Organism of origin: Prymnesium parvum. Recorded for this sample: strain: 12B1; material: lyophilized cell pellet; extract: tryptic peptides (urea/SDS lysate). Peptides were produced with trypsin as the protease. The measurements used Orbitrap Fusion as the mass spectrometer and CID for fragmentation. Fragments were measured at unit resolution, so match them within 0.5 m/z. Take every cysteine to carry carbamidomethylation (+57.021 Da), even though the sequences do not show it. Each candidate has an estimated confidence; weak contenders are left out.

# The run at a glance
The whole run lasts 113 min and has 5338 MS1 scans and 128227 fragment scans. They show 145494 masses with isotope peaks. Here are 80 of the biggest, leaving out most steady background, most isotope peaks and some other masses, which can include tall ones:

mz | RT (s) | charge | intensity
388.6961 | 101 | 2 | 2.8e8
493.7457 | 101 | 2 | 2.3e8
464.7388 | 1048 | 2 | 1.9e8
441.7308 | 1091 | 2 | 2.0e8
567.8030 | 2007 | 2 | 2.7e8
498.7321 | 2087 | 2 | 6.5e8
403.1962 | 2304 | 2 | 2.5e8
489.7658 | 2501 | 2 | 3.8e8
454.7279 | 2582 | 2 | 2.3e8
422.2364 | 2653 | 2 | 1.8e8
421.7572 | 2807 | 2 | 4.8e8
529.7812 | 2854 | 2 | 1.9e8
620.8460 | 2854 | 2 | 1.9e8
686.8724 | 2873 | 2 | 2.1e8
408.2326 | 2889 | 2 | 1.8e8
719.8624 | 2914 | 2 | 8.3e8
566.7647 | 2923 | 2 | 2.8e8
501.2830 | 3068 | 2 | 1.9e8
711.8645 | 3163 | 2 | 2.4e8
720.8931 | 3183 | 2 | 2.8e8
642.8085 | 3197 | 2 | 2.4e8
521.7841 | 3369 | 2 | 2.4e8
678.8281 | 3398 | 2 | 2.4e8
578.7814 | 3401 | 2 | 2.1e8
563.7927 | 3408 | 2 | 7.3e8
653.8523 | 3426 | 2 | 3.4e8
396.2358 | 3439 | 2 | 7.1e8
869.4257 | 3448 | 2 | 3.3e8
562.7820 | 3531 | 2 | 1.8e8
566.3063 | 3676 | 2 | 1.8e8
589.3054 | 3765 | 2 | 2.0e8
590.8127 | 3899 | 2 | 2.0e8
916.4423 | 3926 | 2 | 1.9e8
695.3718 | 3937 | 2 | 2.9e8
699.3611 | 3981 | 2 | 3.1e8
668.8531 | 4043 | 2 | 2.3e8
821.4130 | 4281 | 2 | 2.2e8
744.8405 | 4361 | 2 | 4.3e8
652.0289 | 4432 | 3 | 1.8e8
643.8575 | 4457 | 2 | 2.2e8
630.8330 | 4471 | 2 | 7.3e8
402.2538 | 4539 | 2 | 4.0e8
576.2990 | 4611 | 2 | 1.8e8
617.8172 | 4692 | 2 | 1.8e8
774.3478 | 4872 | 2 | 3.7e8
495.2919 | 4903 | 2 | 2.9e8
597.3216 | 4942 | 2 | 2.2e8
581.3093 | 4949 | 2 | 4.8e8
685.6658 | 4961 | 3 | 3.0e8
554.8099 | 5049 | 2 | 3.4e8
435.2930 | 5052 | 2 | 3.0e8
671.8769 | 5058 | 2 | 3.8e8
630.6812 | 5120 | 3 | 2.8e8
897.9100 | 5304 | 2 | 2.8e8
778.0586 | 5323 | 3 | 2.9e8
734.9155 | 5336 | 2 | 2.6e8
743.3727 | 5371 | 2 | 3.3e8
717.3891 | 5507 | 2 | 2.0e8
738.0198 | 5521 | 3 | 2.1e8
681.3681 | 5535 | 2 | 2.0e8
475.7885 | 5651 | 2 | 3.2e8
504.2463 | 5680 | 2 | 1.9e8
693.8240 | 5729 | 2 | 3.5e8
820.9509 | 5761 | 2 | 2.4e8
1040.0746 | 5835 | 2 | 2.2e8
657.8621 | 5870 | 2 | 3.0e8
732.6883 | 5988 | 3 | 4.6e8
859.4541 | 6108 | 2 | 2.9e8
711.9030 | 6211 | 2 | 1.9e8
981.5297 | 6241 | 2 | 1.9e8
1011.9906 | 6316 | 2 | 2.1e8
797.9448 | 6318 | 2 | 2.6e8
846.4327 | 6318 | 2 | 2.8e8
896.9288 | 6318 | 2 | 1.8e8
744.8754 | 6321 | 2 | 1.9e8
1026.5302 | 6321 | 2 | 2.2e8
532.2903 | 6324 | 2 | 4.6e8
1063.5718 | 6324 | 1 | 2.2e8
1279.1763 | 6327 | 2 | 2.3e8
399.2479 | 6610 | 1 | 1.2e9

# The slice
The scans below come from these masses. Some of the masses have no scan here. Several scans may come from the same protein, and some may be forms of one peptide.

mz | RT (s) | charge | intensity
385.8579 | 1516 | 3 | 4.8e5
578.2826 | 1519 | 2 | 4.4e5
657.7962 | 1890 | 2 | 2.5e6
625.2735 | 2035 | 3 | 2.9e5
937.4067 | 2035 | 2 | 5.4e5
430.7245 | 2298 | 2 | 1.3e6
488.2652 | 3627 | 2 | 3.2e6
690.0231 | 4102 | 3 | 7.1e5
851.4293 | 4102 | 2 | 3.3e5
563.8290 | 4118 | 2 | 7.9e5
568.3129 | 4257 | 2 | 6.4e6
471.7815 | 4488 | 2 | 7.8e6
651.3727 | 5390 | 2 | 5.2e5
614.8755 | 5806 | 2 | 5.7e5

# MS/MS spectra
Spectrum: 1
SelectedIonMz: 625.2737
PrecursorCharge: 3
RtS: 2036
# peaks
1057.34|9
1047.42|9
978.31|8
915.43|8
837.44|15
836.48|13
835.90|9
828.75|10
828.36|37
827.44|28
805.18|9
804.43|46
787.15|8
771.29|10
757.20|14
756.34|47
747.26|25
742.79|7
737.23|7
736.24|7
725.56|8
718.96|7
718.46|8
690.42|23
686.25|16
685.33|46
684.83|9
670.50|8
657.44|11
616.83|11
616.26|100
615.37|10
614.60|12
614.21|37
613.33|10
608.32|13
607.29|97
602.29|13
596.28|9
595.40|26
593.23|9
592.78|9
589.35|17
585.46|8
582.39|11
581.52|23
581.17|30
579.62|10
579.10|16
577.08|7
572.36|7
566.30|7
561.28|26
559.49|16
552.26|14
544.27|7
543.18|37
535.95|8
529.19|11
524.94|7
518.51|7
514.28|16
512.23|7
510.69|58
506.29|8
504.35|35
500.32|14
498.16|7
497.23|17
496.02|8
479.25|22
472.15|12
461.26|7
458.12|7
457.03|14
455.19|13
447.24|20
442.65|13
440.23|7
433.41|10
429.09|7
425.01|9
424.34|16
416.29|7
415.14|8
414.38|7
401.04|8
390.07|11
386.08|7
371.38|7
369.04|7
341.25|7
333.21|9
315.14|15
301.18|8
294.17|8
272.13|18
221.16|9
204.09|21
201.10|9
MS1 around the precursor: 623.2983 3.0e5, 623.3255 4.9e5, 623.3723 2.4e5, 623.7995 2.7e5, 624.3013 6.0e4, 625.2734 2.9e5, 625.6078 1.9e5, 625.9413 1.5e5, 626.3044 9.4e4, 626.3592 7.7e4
Peak annotations: 204.09 is y(2) +GK, 333.21 is y(3) +E, 390.07 is y(4) +G, 447.24 is y(5) +G, 504.35 is y(6) +G, 690.42 is y(8) +GE, 747.26 is y(9) +G, 804.43 is y(10) +G, 496.02 is y(12)++ +GE, 1047.42 is y(13) +G, 595.40 is y(15)++ +AA, 837.44 is y(21)++, 201.10 is b(2) +AE, 272.13 is b(3) +A, 401.04 is b(4) +E, 472.15 is b(5) +A, 543.18 is b(6) +A, 614.21 is b(7) +A, 685.33 is b(8) +A, 756.34 is b(9) +A, 827.44 is b(10) +A, 442.65 is b(11)++ +G, 535.95 is b(13)++ +GE, 592.78 is b(15)++ +GG, 742.79 is b(19)++, 771.29 is b(20)++ +G, 835.90 is b(21)++ +E, 315.14 is y(3)-H2O, 616.26 is y(7)-NH3, 915.43 is y(11)-H2O, 544.27 is b(6) isotope, 686.25 is b(8) isotope, 757.20 is b(9) isotope
Ranked matches:
1. AEAEAAAAAAGGEGGGEGGGEGK - 99%

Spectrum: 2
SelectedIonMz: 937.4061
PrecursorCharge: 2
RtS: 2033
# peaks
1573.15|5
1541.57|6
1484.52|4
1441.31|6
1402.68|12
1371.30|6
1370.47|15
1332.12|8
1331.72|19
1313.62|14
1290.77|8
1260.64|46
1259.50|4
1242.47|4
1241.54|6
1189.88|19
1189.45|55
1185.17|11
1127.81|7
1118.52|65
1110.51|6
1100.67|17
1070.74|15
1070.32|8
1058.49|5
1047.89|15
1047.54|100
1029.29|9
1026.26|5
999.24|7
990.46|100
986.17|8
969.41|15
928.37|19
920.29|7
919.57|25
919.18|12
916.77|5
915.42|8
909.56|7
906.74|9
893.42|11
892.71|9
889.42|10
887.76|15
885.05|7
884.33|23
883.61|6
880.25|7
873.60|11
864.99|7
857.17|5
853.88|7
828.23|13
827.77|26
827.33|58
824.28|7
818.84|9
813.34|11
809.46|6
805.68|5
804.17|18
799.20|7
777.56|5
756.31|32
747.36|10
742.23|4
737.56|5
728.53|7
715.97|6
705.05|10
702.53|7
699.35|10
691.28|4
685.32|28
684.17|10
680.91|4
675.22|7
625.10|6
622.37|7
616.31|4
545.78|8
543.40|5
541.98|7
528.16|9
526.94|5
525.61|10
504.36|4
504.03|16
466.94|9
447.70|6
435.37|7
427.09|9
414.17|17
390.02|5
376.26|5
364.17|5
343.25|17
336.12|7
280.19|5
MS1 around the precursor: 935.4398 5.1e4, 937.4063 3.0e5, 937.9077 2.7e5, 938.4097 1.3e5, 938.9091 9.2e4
The same neutral mass as scan 1, at another charge and at about the same time. Shared peaks include scan 1's b(6), b(8), b(9), b(10), y(6), y(9), y(10) and y(13).
Peak annotations: 504.36 is y(6), 747.36 is y(9) +GGE, 804.17 is y(10) +G, 990.46 is y(12) +GE, 1047.54 is y(13) +G, 1118.52 is y(14) +A, 1189.45 is y(15) +A, 1260.64 is y(16) +A, 1331.72 is y(17) +A, 1402.68 is y(18) +A, 737.56 is y(19)++ +A, 543.40 is b(6), 685.32 is b(8) +AA, 756.31 is b(9) +A, 827.33 is b(10) +A, 884.33 is b(11) +G, 1070.74 is b(13) +GE, 1241.54 is b(16) +GGG, 1370.47 is b(17) +E, 1484.52 is b(19) +GG, 1541.57 is b(20) +G, 616.31 is y(7)-NH3, 915.42 is y(11)-H2O, 1313.62 is y(17)-H2O, 809.46 is b(10)-H2O, 928.37 is precursor-H2O++, 1371.30 is b(17) isotope
Ranked matches:
1. AEAEAAAAAAGGEGGGEGGGEGK - 99%

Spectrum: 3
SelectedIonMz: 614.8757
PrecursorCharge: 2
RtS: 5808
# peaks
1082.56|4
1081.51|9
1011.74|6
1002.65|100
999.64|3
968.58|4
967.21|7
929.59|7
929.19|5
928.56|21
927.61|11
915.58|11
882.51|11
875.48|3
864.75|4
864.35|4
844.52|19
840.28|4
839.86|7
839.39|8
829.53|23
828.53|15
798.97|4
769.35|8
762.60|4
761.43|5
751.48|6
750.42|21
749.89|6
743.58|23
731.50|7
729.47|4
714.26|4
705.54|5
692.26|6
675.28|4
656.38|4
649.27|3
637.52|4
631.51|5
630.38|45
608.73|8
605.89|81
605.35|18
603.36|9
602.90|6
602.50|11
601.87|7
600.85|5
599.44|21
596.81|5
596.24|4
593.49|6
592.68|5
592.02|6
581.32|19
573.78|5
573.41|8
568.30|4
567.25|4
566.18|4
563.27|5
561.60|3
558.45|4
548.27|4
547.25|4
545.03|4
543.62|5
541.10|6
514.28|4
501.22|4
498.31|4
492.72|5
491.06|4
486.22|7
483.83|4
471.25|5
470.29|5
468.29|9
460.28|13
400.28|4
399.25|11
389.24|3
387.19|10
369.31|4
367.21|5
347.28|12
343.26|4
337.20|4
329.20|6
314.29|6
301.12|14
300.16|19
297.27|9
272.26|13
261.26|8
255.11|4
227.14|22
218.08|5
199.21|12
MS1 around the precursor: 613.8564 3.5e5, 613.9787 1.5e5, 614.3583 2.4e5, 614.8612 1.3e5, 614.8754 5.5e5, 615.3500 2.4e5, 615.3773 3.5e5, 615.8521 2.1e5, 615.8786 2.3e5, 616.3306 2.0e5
Peak annotations: 218.08 is y(2) +AK, 347.28 is y(3) +E, 460.28 is y(4) +L, 573.41 is y(5) +L, 630.38 is y(6) +G, 743.58 is y(7) +L, 844.52 is y(8) +T, 915.58 is y(9) +A, 1002.65 is y(10) +S, 227.14 is b(2) +LL, 314.29 is b(3) +S, 486.22 is b(5) +AT, 599.44 is b(6) +L, 656.38 is b(7) +G, 769.35 is b(8) +L, 882.51 is b(9) +L, 1011.74 is b(10) +E, 329.20 is y(3)-H2O, 367.21 is b(4)-H2O, 468.29 is b(5)-H2O, 581.32 is b(6)-H2O, 199.21 is a(2), 605.89 is precursor-H2O++, 631.51 is y(6) isotope
Ranked matches:
1. LLSATLGLLEAK - 99%

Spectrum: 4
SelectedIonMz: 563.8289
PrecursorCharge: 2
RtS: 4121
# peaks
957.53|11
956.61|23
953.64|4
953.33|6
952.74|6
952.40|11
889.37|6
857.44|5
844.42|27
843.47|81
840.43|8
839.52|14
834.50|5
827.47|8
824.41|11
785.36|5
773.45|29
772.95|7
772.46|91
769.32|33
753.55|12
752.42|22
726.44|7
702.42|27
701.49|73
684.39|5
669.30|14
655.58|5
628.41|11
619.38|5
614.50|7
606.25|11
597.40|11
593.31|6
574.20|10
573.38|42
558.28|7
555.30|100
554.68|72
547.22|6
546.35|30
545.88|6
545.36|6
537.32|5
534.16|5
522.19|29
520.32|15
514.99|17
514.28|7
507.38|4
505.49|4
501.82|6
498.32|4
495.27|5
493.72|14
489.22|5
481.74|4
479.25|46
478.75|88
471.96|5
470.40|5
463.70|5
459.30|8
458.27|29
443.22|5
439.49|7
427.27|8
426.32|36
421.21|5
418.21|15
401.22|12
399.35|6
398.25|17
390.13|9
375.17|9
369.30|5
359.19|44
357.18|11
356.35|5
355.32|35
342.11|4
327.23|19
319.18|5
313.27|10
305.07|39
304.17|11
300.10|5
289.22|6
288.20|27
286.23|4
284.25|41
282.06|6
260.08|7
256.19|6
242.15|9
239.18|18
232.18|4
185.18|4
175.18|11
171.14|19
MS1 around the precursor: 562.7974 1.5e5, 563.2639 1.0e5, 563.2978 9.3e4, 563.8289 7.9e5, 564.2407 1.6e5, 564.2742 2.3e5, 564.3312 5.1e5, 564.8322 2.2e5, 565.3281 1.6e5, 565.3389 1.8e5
Peak annotations: 175.18 is y(1) +R, 288.20 is y(2) +L, 401.22 is y(3) +L, 458.27 is y(4) +G, 573.38 is y(5) +D, 701.49 is y(6) +Q, 772.46 is y(7) +A, 843.47 is y(8) +A, 956.61 is y(9) +L, 478.75 is y(9)++, 171.14 is b(2) +VA, 284.25 is b(3) +L, 355.32 is b(4) +A, 426.32 is b(5) +A, 669.30 is b(7) +QD, 726.44 is b(8) +G, 839.52 is b(9) +L, 952.74 is b(10) +L, 684.39 is y(6)-NH3, 537.32 is b(6)-NH3, 256.19 is a(3), 327.23 is a(4), 554.68 is precursor-H2O++, 356.35 is b(4) isotope, 427.27 is b(5) isotope, 459.30 is y(4) isotope, 574.20 is y(5) isotope, 702.42 is y(6) isotope, 840.43 is b(9) isotope, 844.42 is y(8) isotope, 957.53 is y(9) isotope
Ranked matches:
1. VALAAQDGLLR - 99%

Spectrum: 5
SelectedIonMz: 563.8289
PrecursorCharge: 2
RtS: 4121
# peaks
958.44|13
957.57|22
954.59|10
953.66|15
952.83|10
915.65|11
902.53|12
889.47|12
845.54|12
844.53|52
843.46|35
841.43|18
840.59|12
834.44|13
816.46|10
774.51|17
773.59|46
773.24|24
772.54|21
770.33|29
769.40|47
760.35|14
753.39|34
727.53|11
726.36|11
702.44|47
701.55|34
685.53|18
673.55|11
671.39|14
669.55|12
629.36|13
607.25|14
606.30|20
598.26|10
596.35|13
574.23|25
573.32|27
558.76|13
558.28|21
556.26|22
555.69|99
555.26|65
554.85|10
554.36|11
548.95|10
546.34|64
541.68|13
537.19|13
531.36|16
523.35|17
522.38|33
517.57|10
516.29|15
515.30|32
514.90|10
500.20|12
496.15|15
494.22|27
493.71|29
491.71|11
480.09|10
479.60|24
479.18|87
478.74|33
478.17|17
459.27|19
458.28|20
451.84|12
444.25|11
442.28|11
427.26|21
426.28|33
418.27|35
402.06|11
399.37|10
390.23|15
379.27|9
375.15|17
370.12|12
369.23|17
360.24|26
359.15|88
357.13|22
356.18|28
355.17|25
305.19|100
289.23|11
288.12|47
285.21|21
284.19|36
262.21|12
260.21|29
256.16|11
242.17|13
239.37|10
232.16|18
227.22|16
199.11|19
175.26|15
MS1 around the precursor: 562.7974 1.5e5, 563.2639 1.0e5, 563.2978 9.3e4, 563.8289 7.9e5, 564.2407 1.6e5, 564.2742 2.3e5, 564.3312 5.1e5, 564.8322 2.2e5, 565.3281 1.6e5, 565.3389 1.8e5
Same precursor as scan 4 and at about the same time. Shared peaks include that scan's y(1), y(2), y(4), y(5), y(6), y(7), y(8) and y(9)++.
Peak annotations: 175.26 is y(1) +R, 288.12 is y(2) +L, 458.28 is y(4) +GL, 573.32 is y(5) +D, 701.55 is y(6) +Q, 772.54 is y(7) +A, 843.46 is y(8) +A, 478.74 is y(9)++ +L, 284.19 is b(3) +VAL, 355.17 is b(4) +A, 426.28 is b(5) +A, 554.36 is b(6) +Q, 726.36 is b(8) +DG, 256.16 is a(3), 554.85 is precursor-H2O++
Ranked matches:
1. VALAAQDGLLR - 99%

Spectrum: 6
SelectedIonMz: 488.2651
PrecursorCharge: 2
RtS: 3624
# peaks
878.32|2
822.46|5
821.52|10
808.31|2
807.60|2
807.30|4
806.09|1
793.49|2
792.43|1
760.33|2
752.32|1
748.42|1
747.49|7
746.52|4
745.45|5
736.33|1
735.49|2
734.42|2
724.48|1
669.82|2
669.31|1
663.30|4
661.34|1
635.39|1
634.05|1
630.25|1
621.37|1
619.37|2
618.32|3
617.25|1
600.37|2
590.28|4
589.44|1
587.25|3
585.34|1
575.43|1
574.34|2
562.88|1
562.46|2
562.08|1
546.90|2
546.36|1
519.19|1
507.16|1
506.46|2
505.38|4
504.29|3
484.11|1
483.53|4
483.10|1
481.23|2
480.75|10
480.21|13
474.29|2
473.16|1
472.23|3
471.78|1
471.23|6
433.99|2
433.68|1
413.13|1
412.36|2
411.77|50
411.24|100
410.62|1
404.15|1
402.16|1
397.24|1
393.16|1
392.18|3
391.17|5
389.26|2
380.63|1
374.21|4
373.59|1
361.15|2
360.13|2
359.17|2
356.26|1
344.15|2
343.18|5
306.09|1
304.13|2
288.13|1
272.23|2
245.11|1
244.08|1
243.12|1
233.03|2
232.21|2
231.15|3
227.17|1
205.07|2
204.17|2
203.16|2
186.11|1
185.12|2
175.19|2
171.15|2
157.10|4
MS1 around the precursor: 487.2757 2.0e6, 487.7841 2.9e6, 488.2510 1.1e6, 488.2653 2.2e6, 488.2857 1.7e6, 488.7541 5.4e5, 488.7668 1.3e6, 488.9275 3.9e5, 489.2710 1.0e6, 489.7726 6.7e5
Peak annotations: 175.19 is y(1) +R, 304.13 is y(2) +E, 391.17 is y(3) +S, 504.29 is y(4) +L, 745.45 is y(6) +QL, 231.15 is b(2) +VM, 359.17 is b(3) +Q, 472.23 is b(4) +L, 157.10 is y(1)-H2O, 374.21 is y(3)-NH3, 480.21 is precursor-NH3++, 473.16 is b(4) isotope
Ranked matches:
1. VMQLLSER - 70%
2. anything else - 30%

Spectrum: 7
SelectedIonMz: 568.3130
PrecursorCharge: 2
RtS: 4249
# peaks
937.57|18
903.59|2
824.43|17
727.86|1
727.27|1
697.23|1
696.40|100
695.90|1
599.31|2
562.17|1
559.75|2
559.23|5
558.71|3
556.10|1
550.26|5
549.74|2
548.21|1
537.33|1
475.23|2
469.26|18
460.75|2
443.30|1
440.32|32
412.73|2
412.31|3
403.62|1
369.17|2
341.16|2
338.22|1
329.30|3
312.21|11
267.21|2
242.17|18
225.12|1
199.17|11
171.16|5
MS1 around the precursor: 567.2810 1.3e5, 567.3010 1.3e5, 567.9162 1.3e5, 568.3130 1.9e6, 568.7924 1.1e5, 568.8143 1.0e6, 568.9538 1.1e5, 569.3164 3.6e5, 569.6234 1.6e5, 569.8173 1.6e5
Peak annotations: 338.22 is y(2) +YR, 696.40 is y(6), 824.43 is y(7) +Q, 412.73 is y(7)++, 937.57 is y(8) +L, 469.26 is y(8)++, 199.17 is b(2) +VV, 312.21 is b(3) +L, 440.32 is b(4) +Q, 537.33 is b(5) +P, 171.16 is a(2), 412.31 is a(4), 559.23 is precursor-H2O++, 697.23 is y(6) isotope
Ranked matches:
1. VVLQPGGFYR - 99%

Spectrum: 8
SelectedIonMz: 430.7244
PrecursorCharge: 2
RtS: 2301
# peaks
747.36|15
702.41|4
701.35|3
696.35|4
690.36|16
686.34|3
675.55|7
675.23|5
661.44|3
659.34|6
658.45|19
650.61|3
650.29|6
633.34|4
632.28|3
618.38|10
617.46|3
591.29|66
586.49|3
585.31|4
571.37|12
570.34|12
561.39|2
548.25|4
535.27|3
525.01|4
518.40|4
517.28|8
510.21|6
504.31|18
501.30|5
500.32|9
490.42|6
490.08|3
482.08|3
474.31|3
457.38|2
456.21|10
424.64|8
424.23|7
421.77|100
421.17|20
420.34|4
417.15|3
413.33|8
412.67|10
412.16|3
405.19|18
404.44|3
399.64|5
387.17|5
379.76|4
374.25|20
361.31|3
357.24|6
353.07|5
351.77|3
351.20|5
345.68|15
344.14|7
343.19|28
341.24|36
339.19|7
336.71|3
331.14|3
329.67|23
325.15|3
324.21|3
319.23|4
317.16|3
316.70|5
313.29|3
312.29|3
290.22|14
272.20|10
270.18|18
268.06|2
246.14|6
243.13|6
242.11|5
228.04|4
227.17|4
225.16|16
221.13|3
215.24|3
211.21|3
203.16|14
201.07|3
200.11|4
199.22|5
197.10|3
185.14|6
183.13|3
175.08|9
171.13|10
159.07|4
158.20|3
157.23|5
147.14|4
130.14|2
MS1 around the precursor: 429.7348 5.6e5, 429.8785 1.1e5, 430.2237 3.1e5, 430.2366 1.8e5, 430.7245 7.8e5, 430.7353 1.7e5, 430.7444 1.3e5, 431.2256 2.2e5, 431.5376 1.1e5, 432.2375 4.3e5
Peak annotations: 175.08 is y(1) +R, 290.22 is y(2) +D, 405.19 is y(3) +D, 504.31 is y(4) +V, 591.29 is y(5) +S, 690.36 is y(6) +V, 345.68 is y(6)++, 747.36 is y(7) +G, 374.25 is y(7)++, 171.13 is b(2) +LG, 270.18 is b(3) +V, 357.24 is b(4) +S, 456.21 is b(5) +V, 686.34 is b(7) +DD, 272.20 is y(2)-H2O, 387.17 is y(3)-H2O, 339.19 is b(4)-H2O, 421.77 is precursor-H2O++, 457.38 is b(5) isotope
Ranked matches:
1. LGVSVDDR - 99%

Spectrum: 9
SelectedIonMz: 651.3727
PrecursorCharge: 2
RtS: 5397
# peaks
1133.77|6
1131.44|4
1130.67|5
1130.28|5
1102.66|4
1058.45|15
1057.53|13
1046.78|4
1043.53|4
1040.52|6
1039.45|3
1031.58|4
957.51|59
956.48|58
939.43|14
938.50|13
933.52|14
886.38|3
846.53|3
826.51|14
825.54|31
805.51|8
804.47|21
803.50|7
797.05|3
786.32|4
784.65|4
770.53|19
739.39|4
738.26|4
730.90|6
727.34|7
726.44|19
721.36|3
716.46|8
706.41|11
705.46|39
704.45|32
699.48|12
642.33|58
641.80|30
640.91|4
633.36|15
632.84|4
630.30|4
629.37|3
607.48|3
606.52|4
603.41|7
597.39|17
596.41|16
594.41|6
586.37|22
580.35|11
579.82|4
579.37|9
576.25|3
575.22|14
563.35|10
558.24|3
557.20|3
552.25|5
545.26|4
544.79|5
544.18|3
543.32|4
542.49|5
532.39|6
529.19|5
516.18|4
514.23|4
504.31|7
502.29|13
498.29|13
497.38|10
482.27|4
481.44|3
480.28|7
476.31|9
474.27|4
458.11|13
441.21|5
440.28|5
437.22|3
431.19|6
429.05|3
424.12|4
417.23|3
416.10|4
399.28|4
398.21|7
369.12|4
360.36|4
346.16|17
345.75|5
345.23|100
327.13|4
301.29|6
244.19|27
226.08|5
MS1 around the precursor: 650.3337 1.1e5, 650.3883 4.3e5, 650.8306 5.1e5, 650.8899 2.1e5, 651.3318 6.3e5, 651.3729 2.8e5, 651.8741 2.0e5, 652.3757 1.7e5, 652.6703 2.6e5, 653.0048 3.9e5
Peak annotations: 244.19 is y(2) +PK, 345.23 is y(3) +T, 586.37 is y(6) +GAL, 699.48 is y(7) +I, 770.53 is y(8) +A, 933.52 is y(9) +Y, 1133.77 is y(11) +SL, 532.39 is b(5), 603.41 is b(6) +A, 716.46 is b(7) +I, 957.51 is b(10) +GAL, 1058.45 is b(11) +T, 440.28 is y(4)-H2O, 514.23 is b(5)-H2O, 1040.52 is b(11)-H2O, 504.31 is a(5), 642.33 is precursor-H2O++
Ranked matches:
1. APSLYAIGALTPK - 99%

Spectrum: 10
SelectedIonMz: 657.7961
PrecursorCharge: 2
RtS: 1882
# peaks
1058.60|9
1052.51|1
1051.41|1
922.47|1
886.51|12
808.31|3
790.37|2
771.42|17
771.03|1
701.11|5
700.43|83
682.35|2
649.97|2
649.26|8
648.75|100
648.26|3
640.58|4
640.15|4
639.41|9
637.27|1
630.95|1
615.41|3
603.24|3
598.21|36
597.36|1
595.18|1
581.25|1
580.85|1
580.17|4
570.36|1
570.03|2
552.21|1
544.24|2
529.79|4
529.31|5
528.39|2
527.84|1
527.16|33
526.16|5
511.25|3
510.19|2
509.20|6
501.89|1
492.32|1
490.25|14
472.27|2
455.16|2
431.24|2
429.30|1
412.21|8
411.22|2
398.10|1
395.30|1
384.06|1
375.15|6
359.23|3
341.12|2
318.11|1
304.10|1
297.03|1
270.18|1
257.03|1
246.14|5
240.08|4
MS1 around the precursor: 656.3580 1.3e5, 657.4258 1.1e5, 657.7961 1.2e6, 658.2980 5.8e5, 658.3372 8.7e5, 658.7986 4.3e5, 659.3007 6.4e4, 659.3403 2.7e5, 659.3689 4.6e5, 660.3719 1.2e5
Peak annotations: 246.14 is y(2) +AR, 375.15 is y(3) +E, 490.25 is y(4) +D, 603.24 is y(5) +I, 700.43 is y(6) +P, 771.42 is y(7) +A, 886.51 is y(8) +D, 1058.60 is y(10) +GD, 529.79 is y(10)++, 615.41 is b(6), 682.35 is y(6)-H2O, 240.08 is b(2)-NH3, 412.21 is b(4)-NH3, 526.16 is b(5)-H2O, 527.16 is b(5)-NH3, 598.21 is b(6)-NH3, 808.31 is b(8)-NH3, 648.75 is precursor-H2O++
Ranked matches:
1. QQGDDAPIDEAR - 99%

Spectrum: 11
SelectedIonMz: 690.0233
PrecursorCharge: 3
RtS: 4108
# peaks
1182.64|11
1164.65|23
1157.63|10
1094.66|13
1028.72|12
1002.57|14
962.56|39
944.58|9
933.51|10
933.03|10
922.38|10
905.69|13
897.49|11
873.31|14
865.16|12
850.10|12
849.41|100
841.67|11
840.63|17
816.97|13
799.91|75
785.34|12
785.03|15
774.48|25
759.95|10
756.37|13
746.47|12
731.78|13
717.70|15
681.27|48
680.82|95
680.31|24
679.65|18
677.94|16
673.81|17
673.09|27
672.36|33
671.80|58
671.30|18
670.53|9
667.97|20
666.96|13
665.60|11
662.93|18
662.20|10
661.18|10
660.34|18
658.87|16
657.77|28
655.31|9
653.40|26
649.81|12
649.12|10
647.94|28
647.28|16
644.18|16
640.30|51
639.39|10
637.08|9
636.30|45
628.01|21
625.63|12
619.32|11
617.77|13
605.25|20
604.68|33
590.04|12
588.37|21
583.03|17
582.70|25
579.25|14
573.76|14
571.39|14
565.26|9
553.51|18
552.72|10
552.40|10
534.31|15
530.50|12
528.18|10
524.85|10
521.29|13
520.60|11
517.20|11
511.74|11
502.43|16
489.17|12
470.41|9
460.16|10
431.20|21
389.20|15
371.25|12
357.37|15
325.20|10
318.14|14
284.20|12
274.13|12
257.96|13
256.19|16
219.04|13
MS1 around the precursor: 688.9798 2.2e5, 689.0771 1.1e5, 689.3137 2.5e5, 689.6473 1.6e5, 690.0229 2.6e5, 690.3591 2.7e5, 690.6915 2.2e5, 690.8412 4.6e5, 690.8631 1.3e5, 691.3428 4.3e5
Peak annotations: 489.17 is y(4), 588.37 is y(5) +V, 774.48 is y(7) +SV, 799.91 is y(14)++, 849.41 is y(15)++ +V, 604.68 is y(16)+++ +I, 257.96 is b(3) +ADA, 371.25 is b(4) +I, 644.18 is b(7) +VSS, 1157.63 is b(11), 579.25 is b(11)++, 756.37 is y(13)++ or y(7)-H2O
Ranked matches:
1. ADAIVSSLRDEHSVVLNDK - 99%

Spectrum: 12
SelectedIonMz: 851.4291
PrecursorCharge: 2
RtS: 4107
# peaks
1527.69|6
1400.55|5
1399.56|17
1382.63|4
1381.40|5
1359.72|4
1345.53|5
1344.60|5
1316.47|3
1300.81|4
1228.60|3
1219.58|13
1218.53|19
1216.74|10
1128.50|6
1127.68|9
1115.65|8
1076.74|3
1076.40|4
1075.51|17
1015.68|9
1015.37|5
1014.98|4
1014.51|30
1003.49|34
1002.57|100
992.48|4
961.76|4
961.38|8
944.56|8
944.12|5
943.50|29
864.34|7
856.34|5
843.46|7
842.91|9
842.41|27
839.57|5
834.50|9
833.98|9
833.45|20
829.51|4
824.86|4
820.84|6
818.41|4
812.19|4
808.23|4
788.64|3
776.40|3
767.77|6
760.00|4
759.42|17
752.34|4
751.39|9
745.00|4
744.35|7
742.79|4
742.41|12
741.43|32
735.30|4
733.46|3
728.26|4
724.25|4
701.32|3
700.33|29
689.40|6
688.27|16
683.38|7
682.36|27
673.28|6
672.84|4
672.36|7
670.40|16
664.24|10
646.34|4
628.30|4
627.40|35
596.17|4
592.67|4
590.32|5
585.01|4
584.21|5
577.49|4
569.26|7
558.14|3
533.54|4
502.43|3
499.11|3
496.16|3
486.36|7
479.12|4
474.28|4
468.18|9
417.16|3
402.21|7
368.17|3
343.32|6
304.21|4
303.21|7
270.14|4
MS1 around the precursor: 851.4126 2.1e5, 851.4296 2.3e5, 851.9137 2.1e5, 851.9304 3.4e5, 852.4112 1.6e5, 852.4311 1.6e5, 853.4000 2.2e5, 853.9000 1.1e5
Peak annotations: 303.21 is y(2) +QR, 402.21 is y(3) +V, 627.40 is y(5) +PQ, 741.43 is y(6) +N, 856.34 is y(7) +D, 943.50 is y(8) +S, 1014.51 is y(9) +A, 1127.68 is y(10) +L, 1228.60 is y(11) +T, 1359.72 is y(12) +M, 744.35 is y(13)++ +Q, 343.32 is b(3) +TLQ, 474.28 is b(4) +M, 688.27 is b(6) +TL, 759.42 is b(7) +A, 961.38 is b(9) +SD, 1075.51 is b(10) +N, 1399.56 is b(13) +PQV, 1527.69 is b(14) +Q, 670.40 is b(6)-H2O, 829.51 is b(8)-NH3, 818.41 is a(8), 842.41 is precursor-H2O++, 628.30 is y(5) isotope, 689.40 is b(6) isotope, 1076.40 is b(10) isotope, 1128.50 is y(10) isotope, 1400.55 is b(13) isotope
Ranked matches:
1. TLQMTLASDNPQVQR - 99%

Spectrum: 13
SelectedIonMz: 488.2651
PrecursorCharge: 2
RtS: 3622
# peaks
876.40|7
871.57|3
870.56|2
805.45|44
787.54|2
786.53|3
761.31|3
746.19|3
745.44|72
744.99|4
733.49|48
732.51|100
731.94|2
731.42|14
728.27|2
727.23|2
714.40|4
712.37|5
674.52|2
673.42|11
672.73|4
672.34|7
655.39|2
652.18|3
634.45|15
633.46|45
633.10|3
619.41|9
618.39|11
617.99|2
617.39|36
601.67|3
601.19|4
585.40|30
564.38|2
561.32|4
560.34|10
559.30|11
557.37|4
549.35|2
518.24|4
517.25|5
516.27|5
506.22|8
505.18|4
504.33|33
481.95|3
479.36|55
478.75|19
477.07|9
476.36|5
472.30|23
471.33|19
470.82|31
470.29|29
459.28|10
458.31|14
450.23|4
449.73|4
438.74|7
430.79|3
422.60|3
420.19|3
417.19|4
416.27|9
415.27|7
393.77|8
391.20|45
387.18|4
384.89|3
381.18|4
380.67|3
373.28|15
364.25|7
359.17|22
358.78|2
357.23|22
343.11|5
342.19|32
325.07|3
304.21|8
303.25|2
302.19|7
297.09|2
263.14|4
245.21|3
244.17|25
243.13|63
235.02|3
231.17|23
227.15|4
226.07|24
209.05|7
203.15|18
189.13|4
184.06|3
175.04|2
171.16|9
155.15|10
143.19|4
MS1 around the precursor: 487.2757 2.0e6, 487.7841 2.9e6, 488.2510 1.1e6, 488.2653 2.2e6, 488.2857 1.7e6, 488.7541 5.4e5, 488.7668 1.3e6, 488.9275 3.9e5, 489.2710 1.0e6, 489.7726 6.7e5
Peak annotations: 304.21 is y(2) +ER, 391.20 is y(3) +S, 504.33 is y(4) +L, 617.39 is y(5) +L, 745.44 is y(6) +Q, 876.40 is y(7) +M, 231.17 is b(2) +VM, 359.17 is b(3) +Q, 472.30 is b(4) +L, 585.40 is b(5) +L, 672.34 is b(6) +S, 342.19 is b(3)-NH3, 655.39 is b(6)-NH3, 203.15 is a(2), 373.28 is y(6)++ or y(3)-H2O, 479.36 is precursor-H2O++, 505.18 is y(4) isotope
Ranked matches:
1. VMQLLSER - 95%

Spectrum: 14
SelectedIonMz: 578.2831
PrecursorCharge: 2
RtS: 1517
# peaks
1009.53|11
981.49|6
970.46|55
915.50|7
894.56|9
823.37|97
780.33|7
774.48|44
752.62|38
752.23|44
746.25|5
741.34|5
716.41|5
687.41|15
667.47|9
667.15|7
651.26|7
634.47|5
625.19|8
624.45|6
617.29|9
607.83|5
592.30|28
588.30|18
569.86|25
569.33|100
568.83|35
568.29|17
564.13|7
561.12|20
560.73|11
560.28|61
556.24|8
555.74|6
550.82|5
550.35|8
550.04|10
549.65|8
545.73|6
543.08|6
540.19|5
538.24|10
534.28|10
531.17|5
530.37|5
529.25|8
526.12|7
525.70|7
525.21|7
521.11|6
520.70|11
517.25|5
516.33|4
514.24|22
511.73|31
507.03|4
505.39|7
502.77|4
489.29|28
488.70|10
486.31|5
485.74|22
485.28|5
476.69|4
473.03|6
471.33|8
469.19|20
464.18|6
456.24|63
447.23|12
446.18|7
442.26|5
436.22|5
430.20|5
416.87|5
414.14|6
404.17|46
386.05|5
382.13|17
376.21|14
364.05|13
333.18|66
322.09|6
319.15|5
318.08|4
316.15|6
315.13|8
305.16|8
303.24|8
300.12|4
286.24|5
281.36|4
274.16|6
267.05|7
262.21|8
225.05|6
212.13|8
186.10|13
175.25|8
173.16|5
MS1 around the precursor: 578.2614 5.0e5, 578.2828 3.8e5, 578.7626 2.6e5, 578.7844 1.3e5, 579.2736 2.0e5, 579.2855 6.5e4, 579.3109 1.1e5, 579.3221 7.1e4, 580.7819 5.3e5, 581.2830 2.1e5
Compared with scan 11, the neutral mass is about 912.50 Da lighter. Shared peaks include scan 11's y(4), y(5) and y(7).
Peak annotations: 262.21 is y(2) +DK, 376.21 is y(3) +N, 489.29 is y(4) +L, 588.30 is y(5) +V, 687.41 is y(6) +V, 774.48 is y(7) +S, 456.24 is y(8)++ +H, 520.70 is y(9)++ +E, 382.13 is b(3) +DEH, 469.19 is b(4) +S, 568.29 is b(5) +V, 667.47 is b(6) +V, 780.33 is b(7) +L, 1009.53 is b(9) +ND, 471.33 is y(4)-H2O, 364.05 is b(3)-H2O, 981.49 is a(9), 894.56 is b(8) or y(8)-NH3, 569.33 is precursor-H2O++
Ranked matches:
1. DEHSVVLNDK - 99%

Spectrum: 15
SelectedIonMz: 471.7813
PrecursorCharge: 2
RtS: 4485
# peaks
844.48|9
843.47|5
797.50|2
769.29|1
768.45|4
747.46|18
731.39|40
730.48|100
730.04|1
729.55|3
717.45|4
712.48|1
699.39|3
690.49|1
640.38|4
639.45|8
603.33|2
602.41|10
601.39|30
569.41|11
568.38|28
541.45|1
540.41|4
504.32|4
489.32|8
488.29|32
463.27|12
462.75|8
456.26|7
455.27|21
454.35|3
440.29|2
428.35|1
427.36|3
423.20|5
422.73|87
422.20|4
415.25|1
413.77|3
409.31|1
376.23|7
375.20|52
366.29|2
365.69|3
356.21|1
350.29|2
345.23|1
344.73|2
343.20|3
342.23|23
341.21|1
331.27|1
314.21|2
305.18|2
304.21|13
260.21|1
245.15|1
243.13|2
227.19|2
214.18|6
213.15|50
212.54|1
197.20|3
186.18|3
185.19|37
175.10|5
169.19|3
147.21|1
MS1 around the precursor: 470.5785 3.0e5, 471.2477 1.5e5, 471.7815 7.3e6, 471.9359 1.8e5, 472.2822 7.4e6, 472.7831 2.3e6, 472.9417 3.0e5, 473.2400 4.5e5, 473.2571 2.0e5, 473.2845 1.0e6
Peak annotations: 175.10 is y(1) +R, 304.21 is y(2) +E, 375.20 is y(3) +A, 488.29 is y(4) +L, 601.39 is y(5) +L, 730.48 is y(6) +E, 365.69 is y(6)++, 843.47 is y(7) +L, 422.73 is y(7)++, 213.15 is b(2) +VL, 342.23 is b(3) +E, 455.27 is b(4) +L, 568.38 is b(5) +L, 639.45 is b(6) +A, 768.45 is b(7) +E, 185.19 is a(2), 427.36 is a(4), 540.41 is a(5), 462.75 is precursor-H2O++, 376.23 is y(3) isotope, 456.26 is b(4) isotope, 489.32 is y(4) isotope, 569.41 is b(5) isotope, 602.41 is y(5) isotope, 640.38 is b(6) isotope, 731.39 is y(6) isotope, 769.29 is b(7) isotope
Ranked matches:
1. VLELLAER - 99%

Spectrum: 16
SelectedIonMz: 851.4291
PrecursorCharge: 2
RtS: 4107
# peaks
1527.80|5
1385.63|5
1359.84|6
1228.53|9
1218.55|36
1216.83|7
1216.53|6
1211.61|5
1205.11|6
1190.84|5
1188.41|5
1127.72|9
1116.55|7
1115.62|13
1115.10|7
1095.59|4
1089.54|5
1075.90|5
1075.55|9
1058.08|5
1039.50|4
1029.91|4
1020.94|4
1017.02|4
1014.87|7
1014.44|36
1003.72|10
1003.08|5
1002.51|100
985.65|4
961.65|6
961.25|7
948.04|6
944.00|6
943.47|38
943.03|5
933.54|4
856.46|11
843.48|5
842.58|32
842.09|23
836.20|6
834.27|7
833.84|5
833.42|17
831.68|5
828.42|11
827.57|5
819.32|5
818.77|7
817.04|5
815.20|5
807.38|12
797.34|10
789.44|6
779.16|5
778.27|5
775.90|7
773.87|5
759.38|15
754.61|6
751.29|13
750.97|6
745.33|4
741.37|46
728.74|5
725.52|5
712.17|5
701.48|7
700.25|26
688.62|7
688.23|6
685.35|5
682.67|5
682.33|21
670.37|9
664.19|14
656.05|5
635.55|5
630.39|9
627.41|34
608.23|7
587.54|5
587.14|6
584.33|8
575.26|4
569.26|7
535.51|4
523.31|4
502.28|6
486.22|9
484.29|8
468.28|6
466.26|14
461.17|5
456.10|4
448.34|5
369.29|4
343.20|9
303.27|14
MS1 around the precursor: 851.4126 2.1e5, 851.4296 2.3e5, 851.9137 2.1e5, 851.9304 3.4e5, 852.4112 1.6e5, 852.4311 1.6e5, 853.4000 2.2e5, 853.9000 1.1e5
Same precursor as scan 12 and at about the same time. The peaks in common include that scan's y(2), y(5), y(6), y(7), y(8), y(9), y(10) and y(11).
Peak annotations: 303.27 is y(2) +QR, 627.41 is y(5) +PQV, 741.37 is y(6) +N, 856.46 is y(7) +D, 943.47 is y(8) +S, 1014.44 is y(9) +A, 1127.72 is y(10) +L, 1228.53 is y(11) +T, 343.20 is b(3) +TLQ, 575.26 is b(5) +MT, 759.38 is b(7) +LA, 1075.55 is b(10) +SDN, 1527.80 is b(14), 1211.61 is y(11)-NH3, 670.37 is b(6)-H2O, 828.42 is b(8)-H2O, 842.58 is precursor-H2O++
Ranked matches:
1. TLQMTLASDNPQVQR - 99%

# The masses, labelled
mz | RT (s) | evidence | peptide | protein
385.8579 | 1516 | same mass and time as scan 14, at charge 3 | DEHSVVLNDK | Cysteinyl-tRNA ligase anticodon binding domain-containing protein (A0AB34J786)
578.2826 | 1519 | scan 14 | DEHSVVLNDK | Cysteinyl-tRNA ligase anticodon binding domain-containing protein (A0AB34J786)
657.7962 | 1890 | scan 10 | QQGDDAPIDEAR | Cysteinyl-tRNA ligase anticodon binding domain-containing protein (A0AB34J786)
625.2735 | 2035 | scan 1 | AEAEAAAAAAGGEGGGEGGGEGK | Protein unc-45 homolog B (A0AB34IH71)
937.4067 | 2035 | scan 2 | AEAEAAAAAAGGEGGGEGGGEGK | Protein unc-45 homolog B (A0AB34IH71)
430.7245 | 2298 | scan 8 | LGVSVDDR | Cysteinyl-tRNA ligase anticodon binding domain-containing protein (A0AB34J786)
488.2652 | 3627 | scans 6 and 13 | VMQLLSER | Cysteinyl-tRNA ligase anticodon binding domain-containing protein (A0AB34J786)
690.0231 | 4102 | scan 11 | ADAIVSSLRDEHSVVLNDK | Cysteinyl-tRNA ligase anticodon binding domain-containing protein (A0AB34J786)
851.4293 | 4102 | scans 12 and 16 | TLQMTLASDNPQVQR | Protein unc-45 homolog B (A0AB34IH71)
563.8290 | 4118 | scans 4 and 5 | VALAAQDGLLR | Protein unc-45 homolog B (A0AB34IH71)
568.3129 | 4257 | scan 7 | VVLQPGGFYR | Cysteinyl-tRNA ligase anticodon binding domain-containing protein (A0AB34J786)
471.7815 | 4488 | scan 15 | VLELLAER | Cysteinyl-tRNA ligase anticodon binding domain-containing protein (A0AB34J786)
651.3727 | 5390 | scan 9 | APSLYAIGALTPK | Uncharacterized protein (A0AB34IMH9)
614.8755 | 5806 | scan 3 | LLSATLGLLEAK | Protein unc-45 homolog B (A0AB34IH71)

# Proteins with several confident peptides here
- Scans 1, 2, 3, 4, 5, 12 and 16: 4 peptides of Protein unc-45 homolog B (AB1Y20_011741, A0AB34IH71). These scans cover residues 265-287, 356-366, 561-572 and 824-838 of its 1054 residues.
- Scans 7, 8, 10, 11, 13, 14 and 15: 7 peptides of Cysteinyl-tRNA ligase anticodon binding domain-containing protein (AB1Y20_005677, A0AB34J786). These scans cover residues 91-98, 193-212, 436-443, 455-473 and 479-488 of its 547 residues. Scan 6 may belong here too.